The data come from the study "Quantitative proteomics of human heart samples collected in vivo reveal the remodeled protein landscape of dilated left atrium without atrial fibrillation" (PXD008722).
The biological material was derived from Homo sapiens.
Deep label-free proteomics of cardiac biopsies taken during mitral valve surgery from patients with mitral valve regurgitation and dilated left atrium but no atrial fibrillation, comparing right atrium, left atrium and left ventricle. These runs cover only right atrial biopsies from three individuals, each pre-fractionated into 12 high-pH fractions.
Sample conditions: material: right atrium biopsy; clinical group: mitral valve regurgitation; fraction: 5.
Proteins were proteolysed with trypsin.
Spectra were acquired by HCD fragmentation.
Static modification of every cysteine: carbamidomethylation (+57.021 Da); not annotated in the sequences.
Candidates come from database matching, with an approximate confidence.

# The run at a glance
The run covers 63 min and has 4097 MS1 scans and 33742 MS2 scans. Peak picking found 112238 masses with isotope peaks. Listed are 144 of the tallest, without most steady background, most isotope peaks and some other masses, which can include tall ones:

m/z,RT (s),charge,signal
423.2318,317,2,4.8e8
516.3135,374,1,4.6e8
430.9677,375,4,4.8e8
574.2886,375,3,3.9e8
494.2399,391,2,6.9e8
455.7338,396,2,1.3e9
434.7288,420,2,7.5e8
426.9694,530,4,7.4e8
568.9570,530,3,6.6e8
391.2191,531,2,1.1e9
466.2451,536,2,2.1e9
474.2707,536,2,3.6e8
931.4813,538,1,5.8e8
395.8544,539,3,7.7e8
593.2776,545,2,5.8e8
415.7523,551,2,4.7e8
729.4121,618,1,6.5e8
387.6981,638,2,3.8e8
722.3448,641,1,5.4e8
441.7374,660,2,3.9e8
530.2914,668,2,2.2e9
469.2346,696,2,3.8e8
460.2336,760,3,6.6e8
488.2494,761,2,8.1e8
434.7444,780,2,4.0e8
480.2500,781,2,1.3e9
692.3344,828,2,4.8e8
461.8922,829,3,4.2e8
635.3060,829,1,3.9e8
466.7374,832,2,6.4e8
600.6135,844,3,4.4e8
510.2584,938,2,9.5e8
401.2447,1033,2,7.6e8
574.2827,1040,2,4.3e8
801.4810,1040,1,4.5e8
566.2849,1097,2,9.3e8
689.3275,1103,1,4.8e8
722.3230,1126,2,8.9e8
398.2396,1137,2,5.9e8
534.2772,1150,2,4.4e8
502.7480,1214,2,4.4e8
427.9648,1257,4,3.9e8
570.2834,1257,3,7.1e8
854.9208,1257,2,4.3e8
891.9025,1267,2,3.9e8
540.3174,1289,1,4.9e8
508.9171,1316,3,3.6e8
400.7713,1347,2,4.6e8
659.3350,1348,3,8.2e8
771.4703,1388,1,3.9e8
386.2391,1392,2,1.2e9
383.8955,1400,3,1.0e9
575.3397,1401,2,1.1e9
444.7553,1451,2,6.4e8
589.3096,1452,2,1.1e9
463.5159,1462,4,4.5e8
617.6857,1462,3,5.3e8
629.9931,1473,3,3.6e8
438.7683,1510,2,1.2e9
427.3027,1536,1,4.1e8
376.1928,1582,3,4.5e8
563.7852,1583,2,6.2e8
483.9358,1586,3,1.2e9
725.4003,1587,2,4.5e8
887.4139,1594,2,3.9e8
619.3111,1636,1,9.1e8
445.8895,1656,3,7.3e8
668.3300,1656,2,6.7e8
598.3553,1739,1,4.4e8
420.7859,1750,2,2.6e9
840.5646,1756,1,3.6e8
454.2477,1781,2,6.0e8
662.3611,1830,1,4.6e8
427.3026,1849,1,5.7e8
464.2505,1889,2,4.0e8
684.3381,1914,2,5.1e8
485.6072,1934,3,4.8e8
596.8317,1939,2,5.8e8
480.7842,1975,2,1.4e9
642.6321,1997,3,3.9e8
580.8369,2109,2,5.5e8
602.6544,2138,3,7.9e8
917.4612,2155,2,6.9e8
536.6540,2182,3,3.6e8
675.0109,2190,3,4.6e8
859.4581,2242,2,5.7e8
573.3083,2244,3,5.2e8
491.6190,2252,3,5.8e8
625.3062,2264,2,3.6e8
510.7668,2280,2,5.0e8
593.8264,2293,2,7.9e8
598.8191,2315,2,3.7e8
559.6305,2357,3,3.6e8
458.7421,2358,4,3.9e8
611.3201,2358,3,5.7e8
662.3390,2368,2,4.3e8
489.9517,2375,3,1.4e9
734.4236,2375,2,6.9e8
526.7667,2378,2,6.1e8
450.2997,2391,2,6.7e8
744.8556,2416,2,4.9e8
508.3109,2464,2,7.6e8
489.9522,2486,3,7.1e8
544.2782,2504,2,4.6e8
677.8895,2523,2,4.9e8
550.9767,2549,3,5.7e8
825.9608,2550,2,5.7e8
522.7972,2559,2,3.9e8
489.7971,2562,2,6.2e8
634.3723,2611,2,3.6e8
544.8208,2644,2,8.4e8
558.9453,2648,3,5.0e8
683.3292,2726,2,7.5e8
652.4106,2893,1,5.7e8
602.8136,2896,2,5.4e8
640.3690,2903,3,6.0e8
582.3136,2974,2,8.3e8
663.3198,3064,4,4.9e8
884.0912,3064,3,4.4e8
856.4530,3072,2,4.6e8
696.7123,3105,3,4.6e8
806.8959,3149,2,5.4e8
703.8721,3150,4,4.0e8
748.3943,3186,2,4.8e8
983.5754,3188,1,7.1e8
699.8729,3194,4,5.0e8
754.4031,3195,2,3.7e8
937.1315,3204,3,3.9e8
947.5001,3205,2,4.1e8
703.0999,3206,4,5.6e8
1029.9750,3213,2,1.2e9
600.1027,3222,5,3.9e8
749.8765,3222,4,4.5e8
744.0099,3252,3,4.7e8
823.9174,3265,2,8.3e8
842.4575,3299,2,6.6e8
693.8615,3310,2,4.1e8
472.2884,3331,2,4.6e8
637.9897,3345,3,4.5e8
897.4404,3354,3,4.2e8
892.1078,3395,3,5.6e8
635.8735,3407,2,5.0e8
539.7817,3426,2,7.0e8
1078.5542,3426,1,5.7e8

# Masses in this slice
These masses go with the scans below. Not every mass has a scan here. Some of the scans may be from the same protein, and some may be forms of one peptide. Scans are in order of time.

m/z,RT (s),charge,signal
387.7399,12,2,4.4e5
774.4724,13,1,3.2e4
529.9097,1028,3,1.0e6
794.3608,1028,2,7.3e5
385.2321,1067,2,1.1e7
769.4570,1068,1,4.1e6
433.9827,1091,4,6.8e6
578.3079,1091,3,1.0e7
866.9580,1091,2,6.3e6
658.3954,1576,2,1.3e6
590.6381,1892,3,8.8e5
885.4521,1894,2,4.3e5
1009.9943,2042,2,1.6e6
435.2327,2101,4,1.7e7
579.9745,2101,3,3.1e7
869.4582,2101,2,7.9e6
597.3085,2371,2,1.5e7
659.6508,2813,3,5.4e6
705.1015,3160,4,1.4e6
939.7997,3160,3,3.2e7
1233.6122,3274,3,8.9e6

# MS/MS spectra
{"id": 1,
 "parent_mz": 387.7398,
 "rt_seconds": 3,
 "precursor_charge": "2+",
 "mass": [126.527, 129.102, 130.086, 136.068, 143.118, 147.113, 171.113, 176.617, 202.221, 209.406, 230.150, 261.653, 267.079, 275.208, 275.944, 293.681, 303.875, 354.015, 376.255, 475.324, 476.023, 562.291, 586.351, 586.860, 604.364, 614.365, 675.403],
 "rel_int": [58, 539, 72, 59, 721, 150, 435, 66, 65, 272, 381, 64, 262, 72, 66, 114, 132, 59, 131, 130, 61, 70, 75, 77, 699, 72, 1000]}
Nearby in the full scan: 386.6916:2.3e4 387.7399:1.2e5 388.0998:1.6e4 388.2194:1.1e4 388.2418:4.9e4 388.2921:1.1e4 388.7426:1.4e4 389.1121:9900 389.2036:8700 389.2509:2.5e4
Ions assigned:
y1-H2O	129.10
y1-NH3	130.09
a2	143.12
y1	147.11
b2	171.11
int(TK)	230.15
y2	275.21
y5-H2O²⁺	293.68
y3	376.26
y4	475.32
y5-H2O	586.35
y5	604.36
y6	675.40
Hits:
#1 VAEVTKK (very high)
From: Hydroxymethylglutaryl-CoA lyase, mitochondrial (HMGCL, P35914)

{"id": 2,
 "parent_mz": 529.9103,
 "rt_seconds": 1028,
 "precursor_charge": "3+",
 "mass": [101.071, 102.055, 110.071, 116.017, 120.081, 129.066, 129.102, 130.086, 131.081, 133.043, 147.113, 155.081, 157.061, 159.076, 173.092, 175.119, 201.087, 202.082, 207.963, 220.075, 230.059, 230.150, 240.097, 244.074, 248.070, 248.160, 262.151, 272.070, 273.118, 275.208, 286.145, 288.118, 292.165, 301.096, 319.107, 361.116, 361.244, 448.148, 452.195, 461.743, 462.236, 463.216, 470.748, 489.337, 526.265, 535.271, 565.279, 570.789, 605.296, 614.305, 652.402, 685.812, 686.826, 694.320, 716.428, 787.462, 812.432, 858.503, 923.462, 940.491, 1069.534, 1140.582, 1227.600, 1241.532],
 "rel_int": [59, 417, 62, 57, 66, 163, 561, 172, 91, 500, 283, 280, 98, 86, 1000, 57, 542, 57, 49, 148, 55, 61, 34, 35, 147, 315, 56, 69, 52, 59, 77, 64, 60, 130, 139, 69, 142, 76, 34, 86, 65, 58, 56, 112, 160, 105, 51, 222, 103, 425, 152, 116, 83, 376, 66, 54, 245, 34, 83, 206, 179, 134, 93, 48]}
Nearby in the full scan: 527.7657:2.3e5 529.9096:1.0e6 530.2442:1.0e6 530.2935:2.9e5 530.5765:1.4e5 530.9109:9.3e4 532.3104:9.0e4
Ions assigned:
immonium Q	101.07
immonium E	102.06
y1-H2O	129.10
y1-NH3	130.09
int(SA-CO)	131.08
immonium C(cam)	133.04
y1	147.11
int(SA)	159.08
a2	173.09
b2	201.09
int(CS-CO)	220.08
int(CS-H2O)	230.06
y2-H2O	230.15
int(CS)	248.07
y2	248.16
int(SAE)	288.12
int(YK)	292.17
int(CSA-H2O)	301.10
int(CSA)	319.11
b3	361.12
y3	361.24
b4	448.15
int(CYK)	452.20
y7-H2O²⁺	461.74
y7-NH3²⁺	462.24
y11³⁺	463.22
y7²⁺	470.75
y4	489.34
y8-H2O²⁺	526.27
y8²⁺	535.27
int(CYKI)	565.28
y9²⁺	570.79
y10-H2O²⁺	605.30
y10²⁺	614.31
y5	652.40
y11-NH3²⁺	685.81
y11²⁺	694.32
y6	812.43
y7-NH3	923.46
y7	940.49
y8	1069.53
y10	1227.60
Hits:
#1 AECSAEQCYKITK (very high)
From: NADP-dependent malic enzyme (ME1, P48163)

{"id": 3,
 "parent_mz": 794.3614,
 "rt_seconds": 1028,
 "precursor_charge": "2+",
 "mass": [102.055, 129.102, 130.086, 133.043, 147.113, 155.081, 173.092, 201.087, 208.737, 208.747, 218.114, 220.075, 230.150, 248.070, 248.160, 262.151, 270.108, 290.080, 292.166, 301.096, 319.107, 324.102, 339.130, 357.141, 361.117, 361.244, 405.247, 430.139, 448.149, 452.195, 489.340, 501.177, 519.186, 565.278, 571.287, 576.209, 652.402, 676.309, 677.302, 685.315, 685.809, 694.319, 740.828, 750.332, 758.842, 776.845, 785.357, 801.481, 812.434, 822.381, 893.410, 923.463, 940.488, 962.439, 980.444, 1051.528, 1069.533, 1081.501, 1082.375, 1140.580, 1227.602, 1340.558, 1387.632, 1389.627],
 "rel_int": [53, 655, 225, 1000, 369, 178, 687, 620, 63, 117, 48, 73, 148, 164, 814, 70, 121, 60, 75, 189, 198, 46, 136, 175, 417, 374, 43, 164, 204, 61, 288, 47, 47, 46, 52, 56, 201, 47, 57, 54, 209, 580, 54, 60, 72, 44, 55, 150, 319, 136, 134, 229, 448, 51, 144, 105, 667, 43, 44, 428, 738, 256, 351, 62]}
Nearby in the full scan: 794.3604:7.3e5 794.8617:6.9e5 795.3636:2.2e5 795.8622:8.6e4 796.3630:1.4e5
The same neutral mass as scan 2, at another charge and at about the same time. Shared peaks include that scan's y3, y4, y5, y6, y7, y8, y10 and y11²⁺.
Ions assigned:
immonium E	102.06
y1-H2O	129.10
y1-NH3	130.09
immonium C(cam)	133.04
y1	147.11
a2	173.09
b2	201.09
int(CS-CO)	220.08
y2-H2O	230.15
int(CS)	248.07
y2	248.16
int(EC)	290.08
int(YK)	292.17
int(CSA-H2O)	301.10
int(CSA)	319.11
int(CY)	324.10
b3	361.12
y3	361.24
int(YKI)	405.25
b4-H2O	430.14
b4	448.15
int(CYK)	452.20
y4	489.34
b5-H2O	501.18
b5	519.19
int(CYKI)	565.28
y5	652.40
y11-H2O²⁺	685.32
y11-NH3²⁺	685.81
y11²⁺	694.32
y12-NH3²⁺	750.33
y12²⁺	758.84
precursor-H2O²⁺	785.36
y6	812.43
y7-NH3	923.46
y7	940.49
y8-H2O	1051.53
y8	1069.53
y9	1140.58
y10	1227.60
b11	1340.56
y11	1387.63
Hits:
#1 AECSAEQCYKITK (very high)
From: NADP-dependent malic enzyme (ME1, P48163)

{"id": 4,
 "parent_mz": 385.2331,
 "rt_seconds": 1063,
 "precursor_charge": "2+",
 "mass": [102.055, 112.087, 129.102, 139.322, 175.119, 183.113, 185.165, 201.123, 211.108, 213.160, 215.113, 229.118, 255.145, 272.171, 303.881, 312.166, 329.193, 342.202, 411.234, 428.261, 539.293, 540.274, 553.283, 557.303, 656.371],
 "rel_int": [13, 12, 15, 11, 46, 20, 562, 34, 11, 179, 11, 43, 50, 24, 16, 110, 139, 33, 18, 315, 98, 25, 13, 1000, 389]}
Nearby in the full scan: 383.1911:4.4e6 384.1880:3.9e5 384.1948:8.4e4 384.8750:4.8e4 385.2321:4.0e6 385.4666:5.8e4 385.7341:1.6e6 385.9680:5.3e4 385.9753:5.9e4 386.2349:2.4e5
Ions assigned:
immonium E	102.06
immonium R-NH3	112.09
y1	175.12
a2	185.17
int(VE-CO)	201.12
int(VE-H2O)	211.11
b2	213.16
int(VE)	229.12
y2-NH3	255.15
y2	272.17
y3-NH3	312.17
y3	329.19
b3	342.20
y4-NH3	411.23
y4	428.26
y5-H2O	539.29
y5-NH3	540.27
y5	557.30
y6	656.37
Hits:
#1 IVEVGPR (very high)
From: Hydroxymethylglutaryl-CoA lyase, mitochondrial (HMGCL, P35914) (or a close relative)

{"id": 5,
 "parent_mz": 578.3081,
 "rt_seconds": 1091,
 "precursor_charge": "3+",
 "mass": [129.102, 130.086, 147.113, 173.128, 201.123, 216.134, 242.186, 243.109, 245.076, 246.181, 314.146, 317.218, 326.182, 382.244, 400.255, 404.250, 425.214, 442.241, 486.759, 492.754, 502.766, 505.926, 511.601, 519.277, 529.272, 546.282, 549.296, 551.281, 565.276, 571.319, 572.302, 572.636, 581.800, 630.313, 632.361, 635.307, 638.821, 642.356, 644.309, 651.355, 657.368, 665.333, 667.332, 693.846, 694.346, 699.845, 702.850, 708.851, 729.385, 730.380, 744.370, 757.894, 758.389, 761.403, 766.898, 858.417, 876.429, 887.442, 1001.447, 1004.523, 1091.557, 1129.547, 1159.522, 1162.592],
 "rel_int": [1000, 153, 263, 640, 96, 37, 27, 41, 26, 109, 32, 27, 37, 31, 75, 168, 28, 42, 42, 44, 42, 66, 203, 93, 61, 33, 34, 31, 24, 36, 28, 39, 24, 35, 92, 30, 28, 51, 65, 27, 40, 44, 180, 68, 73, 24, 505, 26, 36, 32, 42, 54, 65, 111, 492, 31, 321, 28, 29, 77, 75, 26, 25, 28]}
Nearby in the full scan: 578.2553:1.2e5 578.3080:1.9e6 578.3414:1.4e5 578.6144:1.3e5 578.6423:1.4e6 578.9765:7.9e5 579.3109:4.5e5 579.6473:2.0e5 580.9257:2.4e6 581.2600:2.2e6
Ions assigned:
y1-H2O	129.10
y1-NH3	130.09
y1	147.11
a2	173.13
b2	201.12
int(SK)	216.13
int(LK)	242.19
int(AGN)	243.11
int(DE)	245.08
y2	246.18
int(AGNA)	314.15
y3	317.22
b4-H2O	382.24
b4	400.26
y4	404.25
b10²⁺	486.76
y9²⁺	502.77
y15³⁺	511.60
y5	519.28
y10²⁺	546.28
y16³⁺	549.30
b11²⁺	551.28
b6	571.32
precursor-H2O³⁺	572.30
precursor-NH3³⁺	572.64
y11²⁺	581.80
y12-NH3²⁺	630.31
y6	632.36
y12²⁺	638.82
b7	642.36
b13²⁺	665.33
y13²⁺	667.33
y14-H2O²⁺	693.85
y14-H2O²⁺ 13C	694.35
b14-H2O²⁺	699.85
y14²⁺	702.85
b14²⁺	708.85
b8	729.39
b15²⁺	744.37
y15-H2O²⁺	757.89
y15-NH3²⁺	758.39
y7	761.40
y15²⁺	766.90
y8-H2O	858.42
y8	876.43
y9	1004.52
y10	1091.56
y11	1162.59
Hits:
#1 SLKAGNASKDEIDSAVK (very high)
From: Tryptophan--tRNA ligase, cytoplasmic (WARS1, P23381)

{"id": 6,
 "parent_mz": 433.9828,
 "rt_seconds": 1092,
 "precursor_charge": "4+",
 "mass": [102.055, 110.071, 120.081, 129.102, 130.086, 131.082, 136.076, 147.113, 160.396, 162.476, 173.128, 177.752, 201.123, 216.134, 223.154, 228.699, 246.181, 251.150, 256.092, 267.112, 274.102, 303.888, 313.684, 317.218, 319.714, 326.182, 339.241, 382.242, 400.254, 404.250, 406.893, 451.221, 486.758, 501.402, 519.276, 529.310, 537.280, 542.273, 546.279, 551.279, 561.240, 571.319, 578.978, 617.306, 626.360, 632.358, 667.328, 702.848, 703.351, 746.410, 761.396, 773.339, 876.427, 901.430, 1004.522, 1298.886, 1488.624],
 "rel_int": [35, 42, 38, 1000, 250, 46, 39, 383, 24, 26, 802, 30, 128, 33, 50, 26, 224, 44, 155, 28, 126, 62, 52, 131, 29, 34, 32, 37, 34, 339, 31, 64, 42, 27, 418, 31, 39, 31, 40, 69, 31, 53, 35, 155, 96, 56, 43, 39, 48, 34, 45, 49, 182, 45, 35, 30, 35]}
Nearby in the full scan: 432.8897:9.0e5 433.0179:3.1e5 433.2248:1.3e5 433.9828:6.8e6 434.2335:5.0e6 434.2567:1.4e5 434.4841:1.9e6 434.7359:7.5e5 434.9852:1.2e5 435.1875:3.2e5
Same neutral mass as scan 5, at another charge and at about the same time. The peaks in common include scan 5's y5, y6, y7, y8, y9, y10²⁺, y13²⁺ and y14²⁺.
Ions assigned:
immonium E	102.06
y1-H2O	129.10
y1-NH3	130.09
y1	147.11
a2	173.13
b2	201.12
int(SK)	216.13
y2	246.18
int(DSA-H2O)	256.09
int(DSA)	274.10
y3	317.22
b4-H2O	382.24
b4	400.25
y4	404.25
b10²⁺	486.76
y5	519.28
y10-H2O²⁺	537.28
b11-H2O²⁺	542.27
y10²⁺	546.28
b11²⁺	551.28
b6	571.32
y6	632.36
y13²⁺	667.33
y14²⁺	702.85
y14²⁺ 13C	703.35
y7	761.40
y8	876.43
y9	1004.52
Hits:
#1 SLKAGNASKDEIDSAVK (very high)
From: Tryptophan--tRNA ligase, cytoplasmic (WARS1, P23381)

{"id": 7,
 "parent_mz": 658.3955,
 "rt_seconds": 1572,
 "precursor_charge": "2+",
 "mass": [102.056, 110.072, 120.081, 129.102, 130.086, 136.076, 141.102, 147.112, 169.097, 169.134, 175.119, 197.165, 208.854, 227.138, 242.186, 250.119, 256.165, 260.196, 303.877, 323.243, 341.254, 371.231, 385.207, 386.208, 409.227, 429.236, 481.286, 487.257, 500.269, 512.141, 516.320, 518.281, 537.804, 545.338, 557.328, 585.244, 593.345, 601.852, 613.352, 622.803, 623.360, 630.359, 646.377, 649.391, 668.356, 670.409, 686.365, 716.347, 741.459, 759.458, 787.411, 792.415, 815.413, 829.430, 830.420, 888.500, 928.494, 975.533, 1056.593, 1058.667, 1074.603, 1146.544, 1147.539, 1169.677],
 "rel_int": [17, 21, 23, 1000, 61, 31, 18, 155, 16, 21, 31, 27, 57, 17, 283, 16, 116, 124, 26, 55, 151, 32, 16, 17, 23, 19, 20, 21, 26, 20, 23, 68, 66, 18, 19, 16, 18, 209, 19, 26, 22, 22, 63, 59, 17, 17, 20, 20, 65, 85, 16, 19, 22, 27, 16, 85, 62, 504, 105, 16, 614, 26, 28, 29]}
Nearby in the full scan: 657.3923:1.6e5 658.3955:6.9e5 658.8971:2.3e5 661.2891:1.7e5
Ions assigned:
immonium E	102.06
y1-H2O	129.10
y1-NH3	130.09
y1	147.11
b2	242.19
y2	260.20
b3-H2O	323.24
b3	341.25
y3-H2O	371.23
int(VSEL)	429.24
y4-H2O	500.27
y4	518.28
y9²⁺	537.80
b5	557.33
y10²⁺	601.85
y5	646.38
precursor-H2O²⁺	649.39
b6	670.41
y6	759.46
y7	888.50
y8	975.53
b9	1056.59
y9	1074.60
b10	1169.68
Hits:
#1 LKVSELKEELK (very high)
From: Heterogeneous nuclear ribonucleoprotein U (HNRNPU, Q00839)

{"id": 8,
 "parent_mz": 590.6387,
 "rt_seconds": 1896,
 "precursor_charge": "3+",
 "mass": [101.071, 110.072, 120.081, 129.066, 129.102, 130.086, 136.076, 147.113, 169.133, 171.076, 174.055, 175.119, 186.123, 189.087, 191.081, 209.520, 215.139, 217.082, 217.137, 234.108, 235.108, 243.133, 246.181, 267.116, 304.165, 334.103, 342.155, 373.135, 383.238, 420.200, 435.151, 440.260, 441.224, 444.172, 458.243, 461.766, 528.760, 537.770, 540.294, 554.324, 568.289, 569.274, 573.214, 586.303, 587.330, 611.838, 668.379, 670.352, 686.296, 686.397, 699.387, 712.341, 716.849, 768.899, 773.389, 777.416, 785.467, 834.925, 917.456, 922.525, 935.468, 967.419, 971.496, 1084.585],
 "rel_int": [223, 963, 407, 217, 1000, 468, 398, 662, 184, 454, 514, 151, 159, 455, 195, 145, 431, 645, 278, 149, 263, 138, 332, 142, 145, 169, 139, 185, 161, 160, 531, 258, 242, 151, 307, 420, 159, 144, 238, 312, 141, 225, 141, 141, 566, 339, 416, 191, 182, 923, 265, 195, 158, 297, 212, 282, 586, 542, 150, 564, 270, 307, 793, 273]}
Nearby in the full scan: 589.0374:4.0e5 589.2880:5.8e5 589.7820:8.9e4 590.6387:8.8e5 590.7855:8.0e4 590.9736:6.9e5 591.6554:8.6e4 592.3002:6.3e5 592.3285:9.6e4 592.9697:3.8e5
Ions assigned:
immonium H	110.07
immonium F	120.08
y1-H2O	129.10
y1-NH3	130.09
y1	147.11
int(GK)	186.12
a2	189.09
b2	217.08
y2	246.18
int(VFG)	304.17
int(DW[Dioxidation])	334.10
int(FGH)	342.16
y3	383.24
b3	435.15
y4	440.26
int(VFGH)	441.22
y8²⁺	461.77
y10²⁺	554.32
y5	587.33
y11²⁺	611.84
y12²⁺	668.38
y6	686.40
y13-NH3²⁺	768.90
y13²⁺	777.42
y7	785.47
y14²⁺	834.93
y8	922.53
b8-H2O	967.42
Hits:
#1 TDW[Dioxidation]LDGKHVVFGHVK (high)
From: Peptidyl-prolyl cis-trans isomerase F, mitochondrial (PPIF, P30405)

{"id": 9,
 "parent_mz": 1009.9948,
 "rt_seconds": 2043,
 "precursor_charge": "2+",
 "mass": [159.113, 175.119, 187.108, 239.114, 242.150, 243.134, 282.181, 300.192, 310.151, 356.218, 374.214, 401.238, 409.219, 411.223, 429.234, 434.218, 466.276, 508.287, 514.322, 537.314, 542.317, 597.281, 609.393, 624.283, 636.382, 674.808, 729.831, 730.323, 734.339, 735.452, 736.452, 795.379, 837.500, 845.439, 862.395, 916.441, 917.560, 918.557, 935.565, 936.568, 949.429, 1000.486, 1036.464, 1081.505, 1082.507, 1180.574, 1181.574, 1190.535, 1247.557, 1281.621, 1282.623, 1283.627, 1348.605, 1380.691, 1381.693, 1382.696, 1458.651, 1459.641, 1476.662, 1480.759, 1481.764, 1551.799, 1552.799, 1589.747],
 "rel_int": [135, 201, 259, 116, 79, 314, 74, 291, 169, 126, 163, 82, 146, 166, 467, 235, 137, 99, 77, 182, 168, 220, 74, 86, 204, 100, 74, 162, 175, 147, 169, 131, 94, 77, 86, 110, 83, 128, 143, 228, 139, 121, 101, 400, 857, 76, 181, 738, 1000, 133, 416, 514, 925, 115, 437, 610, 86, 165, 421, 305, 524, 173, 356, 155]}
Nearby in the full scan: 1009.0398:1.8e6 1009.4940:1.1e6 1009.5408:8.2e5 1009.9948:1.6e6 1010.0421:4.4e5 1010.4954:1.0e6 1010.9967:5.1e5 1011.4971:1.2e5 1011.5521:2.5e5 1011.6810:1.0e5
Ions assigned:
a2	159.11
y1	175.12
b2	187.11
int(LQ)	242.15
int(LE)	243.13
b3-H2O	282.18
b3	300.19
int(LEL)	356.22
a4	401.24
b4-H2O	411.22
b4	429.23
y4	434.22
a5	514.32
b5	542.32
y5	597.28
y12²⁺	624.28
y13²⁺	674.81
y14-H2O²⁺	729.83
y14-NH3²⁺	730.32
y6	734.34
y15²⁺	795.38
y7	862.40
y17²⁺	916.44
y8	949.43
precursor-H2O²⁺	1000.49
y9	1036.46
y11	1190.54
y12	1247.56
y13	1348.61
y14-H2O	1458.65
y14-NH3	1459.64
y14	1476.66
y15	1589.75
Hits:
#1 SVLELQTGPGSSQHYGAMR via the M+1 peak (very high)
From: Xin actin-binding repeat-containing protein 1 (XIRP1, Q702N8)

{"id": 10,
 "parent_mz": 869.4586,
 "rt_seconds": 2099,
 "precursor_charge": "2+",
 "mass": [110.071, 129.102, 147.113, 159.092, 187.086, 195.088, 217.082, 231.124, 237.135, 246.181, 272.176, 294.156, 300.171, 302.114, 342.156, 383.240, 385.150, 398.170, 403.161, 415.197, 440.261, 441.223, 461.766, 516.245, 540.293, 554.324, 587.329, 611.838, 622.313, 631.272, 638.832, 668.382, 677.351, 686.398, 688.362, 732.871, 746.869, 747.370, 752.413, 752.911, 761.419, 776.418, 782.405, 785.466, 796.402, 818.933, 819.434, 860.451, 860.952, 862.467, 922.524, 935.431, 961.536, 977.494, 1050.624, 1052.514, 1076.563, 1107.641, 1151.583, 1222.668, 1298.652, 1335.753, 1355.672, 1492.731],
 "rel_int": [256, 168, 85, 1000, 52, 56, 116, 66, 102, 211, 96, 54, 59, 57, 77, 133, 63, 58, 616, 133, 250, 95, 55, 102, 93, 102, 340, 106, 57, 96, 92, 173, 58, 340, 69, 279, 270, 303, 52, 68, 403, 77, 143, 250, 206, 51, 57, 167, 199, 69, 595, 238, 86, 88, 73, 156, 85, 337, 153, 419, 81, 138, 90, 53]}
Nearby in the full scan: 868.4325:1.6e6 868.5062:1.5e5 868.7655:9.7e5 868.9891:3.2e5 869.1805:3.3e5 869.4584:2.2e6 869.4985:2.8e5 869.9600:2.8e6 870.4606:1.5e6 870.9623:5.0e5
Relative to scan 8, this peptide measures about 31.99 Da lighter. Shared peaks include scan 8's y5, y6, y7, y8, y8²⁺, y10²⁺, y11²⁺ and y12²⁺. Shifted by that mass, divided by the ion's charge: scan 8's b3 to 403.16, y13²⁺ to 761.42, y14²⁺ to 818.93.
Ions assigned:
immonium H	110.07
y1-H2O	129.10
y1	147.11
immonium W	159.09
int(GH)	195.09
b2	217.08
int(HV)	237.14
y2	246.18
int(WL-CO)	272.18
int(GHV)	294.16
int(WL)	300.17
int(DW)	302.11
int(FGH)	342.16
y3	383.24
b3-H2O	385.15
b3	403.16
int(DWL)	415.20
y4	440.26
int(VFGH)	441.22
y8²⁺	461.77
b4	516.25
y10²⁺	554.32
y5	587.33
y11²⁺	611.84
b5	631.27
y12²⁺	668.38
y6	686.40
b13²⁺	746.87
b13²⁺ 13C	747.37
y13-H2O²⁺	752.41
y13-NH3²⁺	752.91
y13²⁺	761.42
y7	785.47
b14²⁺	796.40
y14²⁺	818.93
y14²⁺ 13C	819.43
precursor-H2O²⁺	860.45
precursor-H2O²⁺ 13C	860.95
y8	922.52
b8-H2O	935.43
y9	1050.62
b9	1052.51
y10	1107.64
b10	1151.58
y11	1222.67
b11	1298.65
y12	1335.75
b12	1355.67
b13	1492.73
Hits:
#1 TDWLDGKHVVFGHVK (very high)
From: Peptidyl-prolyl cis-trans isomerase F, mitochondrial (PPIF, P30405)

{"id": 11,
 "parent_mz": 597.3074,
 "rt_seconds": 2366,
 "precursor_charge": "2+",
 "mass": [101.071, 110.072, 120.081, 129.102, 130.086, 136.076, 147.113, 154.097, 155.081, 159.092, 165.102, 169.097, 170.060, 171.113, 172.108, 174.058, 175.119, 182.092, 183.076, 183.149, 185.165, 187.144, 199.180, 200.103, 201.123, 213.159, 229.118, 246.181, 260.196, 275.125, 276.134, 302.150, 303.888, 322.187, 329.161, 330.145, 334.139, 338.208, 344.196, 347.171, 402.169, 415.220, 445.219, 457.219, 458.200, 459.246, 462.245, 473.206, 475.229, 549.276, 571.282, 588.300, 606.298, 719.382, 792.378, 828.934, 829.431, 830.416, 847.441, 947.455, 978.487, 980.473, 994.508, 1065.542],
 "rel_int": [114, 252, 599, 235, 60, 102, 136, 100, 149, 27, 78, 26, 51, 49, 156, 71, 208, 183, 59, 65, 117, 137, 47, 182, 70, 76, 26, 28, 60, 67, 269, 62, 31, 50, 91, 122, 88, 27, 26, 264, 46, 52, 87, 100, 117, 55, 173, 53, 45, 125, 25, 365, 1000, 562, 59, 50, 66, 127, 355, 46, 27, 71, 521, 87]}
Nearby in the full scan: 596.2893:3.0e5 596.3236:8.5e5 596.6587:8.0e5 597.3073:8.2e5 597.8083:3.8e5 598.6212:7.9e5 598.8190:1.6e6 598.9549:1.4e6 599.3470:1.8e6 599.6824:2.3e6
Ions assigned:
a1	101.07
immonium F	120.08
immonium W	159.09
int(IG)	171.11
a2	172.11
y1	175.12
b2-H2O	182.09
b2-NH3	183.08
b2	200.10
int(FQ)	276.13
b3-H2O	329.16
b3-NH3	330.15
b3	347.17
y7-H2O²⁺	415.22
y3-NH3	445.22
b4-H2O	457.22
b4-NH3	458.20
y3	462.25
b4	475.23
y4	549.28
b5-NH3	571.28
precursor-H2O²⁺	588.30
y5	606.30
y6	719.38
y7-NH3	830.42
y7	847.44
y8	994.51
y9	1065.54
Hits:
#1 QAFQIGSPW[Trp->Kynurenin]R (moderate)
From: Aldehyde dehydrogenase 1A1 (ALDH1A1, P00352), if the peptide is right

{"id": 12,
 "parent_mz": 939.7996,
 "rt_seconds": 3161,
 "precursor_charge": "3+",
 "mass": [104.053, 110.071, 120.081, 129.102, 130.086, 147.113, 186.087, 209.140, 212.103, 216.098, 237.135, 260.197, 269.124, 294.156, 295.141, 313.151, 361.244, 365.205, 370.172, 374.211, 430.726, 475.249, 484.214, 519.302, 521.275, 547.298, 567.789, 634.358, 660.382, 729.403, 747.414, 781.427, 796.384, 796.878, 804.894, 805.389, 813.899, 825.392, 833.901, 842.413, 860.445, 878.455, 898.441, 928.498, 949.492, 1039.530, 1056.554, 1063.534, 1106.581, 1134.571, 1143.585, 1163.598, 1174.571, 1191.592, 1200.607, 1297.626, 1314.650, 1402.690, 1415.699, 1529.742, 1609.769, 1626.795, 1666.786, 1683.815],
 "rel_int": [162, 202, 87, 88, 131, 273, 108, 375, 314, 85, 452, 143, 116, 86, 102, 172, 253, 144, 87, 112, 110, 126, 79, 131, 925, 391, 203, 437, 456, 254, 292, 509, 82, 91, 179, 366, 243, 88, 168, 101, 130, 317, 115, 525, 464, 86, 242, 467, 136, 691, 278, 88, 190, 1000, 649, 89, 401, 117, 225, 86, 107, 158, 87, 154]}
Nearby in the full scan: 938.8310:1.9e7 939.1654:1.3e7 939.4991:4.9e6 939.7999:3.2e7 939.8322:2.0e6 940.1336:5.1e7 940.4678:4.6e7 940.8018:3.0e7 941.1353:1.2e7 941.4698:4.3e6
Ions assigned:
immonium M	104.05
immonium H	110.07
immonium F	120.08
y1-H2O	129.10
y1-NH3	130.09
y1	147.11
int(AN)	186.09
a2	209.14
int(PN)	212.10
int(NT)	216.10
b2	237.14
y2	260.20
int(GPN)	269.12
b3	294.16
int(FF)	295.14
int(PNT)	313.15
y3	361.24
b8-H2O²⁺	365.21
int(GPNT)	370.17
b8²⁺	374.21
b9-H2O²⁺	430.73
b10²⁺	475.25
int(PNTNG)	484.21
a6	519.30
y4	521.28
b6	547.30
b12²⁺	567.79
y5	634.36
b7	660.38
b8-H2O	729.40
b8	747.41
y6	781.43
y14-H2O²⁺	804.89
y14-NH3²⁺	805.39
y14²⁺	813.90
y15-NH3²⁺	833.90
y15²⁺	842.41
b9-H2O	860.45
b9	878.46
y7	928.50
b10	949.49
y8-NH3	1039.53
y8	1056.55
b11	1063.53
a12	1106.58
b12	1134.57
y9	1143.59
a13	1163.60
b13-NH3	1174.57
b13	1191.59
y10	1200.61
y11-NH3	1297.63
y11	1314.65
b15	1402.69
y12	1415.70
y13	1529.74
y14-NH3	1609.77
y14	1626.80
y15-NH3	1666.79
y15	1683.82
Hits:
#1 HVGPGVLSMANAGPNTNGSQFFICTIK (very high)
From: Peptidyl-prolyl cis-trans isomerase F, mitochondrial (PPIF, P30405)

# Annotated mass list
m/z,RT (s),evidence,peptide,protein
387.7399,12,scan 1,VAEVTKK,HMGCL
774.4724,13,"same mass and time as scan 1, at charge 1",VAEVTKK,HMGCL
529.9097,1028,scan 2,AECSAEQCYKITK,ME1
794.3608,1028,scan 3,AECSAEQCYKITK,ME1
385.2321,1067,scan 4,IVEVGPR,HMGCL (or a close relative)
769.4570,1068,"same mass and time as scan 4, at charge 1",IVEVGPR,HMGCL (or a close relative)
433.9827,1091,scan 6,SLKAGNASKDEIDSAVK,WARS1
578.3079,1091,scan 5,SLKAGNASKDEIDSAVK,WARS1
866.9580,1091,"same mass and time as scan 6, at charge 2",SLKAGNASKDEIDSAVK,WARS1
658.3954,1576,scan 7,LKVSELKEELK,HNRNPU
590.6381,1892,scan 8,TDW[Dioxidation]LDGKHVVFGHVK,PPIF
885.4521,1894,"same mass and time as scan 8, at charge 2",TDW[Dioxidation]LDGKHVVFGHVK,PPIF
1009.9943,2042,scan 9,SVLELQTGPGSSQHYGAMR via the M+1 peak,XIRP1
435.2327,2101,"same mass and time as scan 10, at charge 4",TDWLDGKHVVFGHVK,PPIF
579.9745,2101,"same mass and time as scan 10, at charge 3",TDWLDGKHVVFGHVK,PPIF
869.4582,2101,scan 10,TDWLDGKHVVFGHVK,PPIF
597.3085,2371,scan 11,QAFQIGSPW[Trp->Kynurenin]R (uncertain),"ALDH1A1, if the peptide is right"
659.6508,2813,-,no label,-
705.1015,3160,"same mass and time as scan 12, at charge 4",HVGPGVLSMANAGPNTNGSQFFICTIK,PPIF
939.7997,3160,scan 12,HVGPGVLSMANAGPNTNGSQFFICTIK,PPIF
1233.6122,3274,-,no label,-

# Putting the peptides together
- Scans 1 and 4: 2 peptides of Hydroxymethylglutaryl-CoA lyase, mitochondrial (HMGCL, P35914). These scans cover residues 35-41 and 185-191 of its 325 residues. 1 of the peptides could also come from a close relative.
- Scans 8, 10 and 12: 2 peptides of Peptidyl-prolyl cis-trans isomerase F, mitochondrial (PPIF, P30405). These scans cover residues 134-175 of its 207 residues.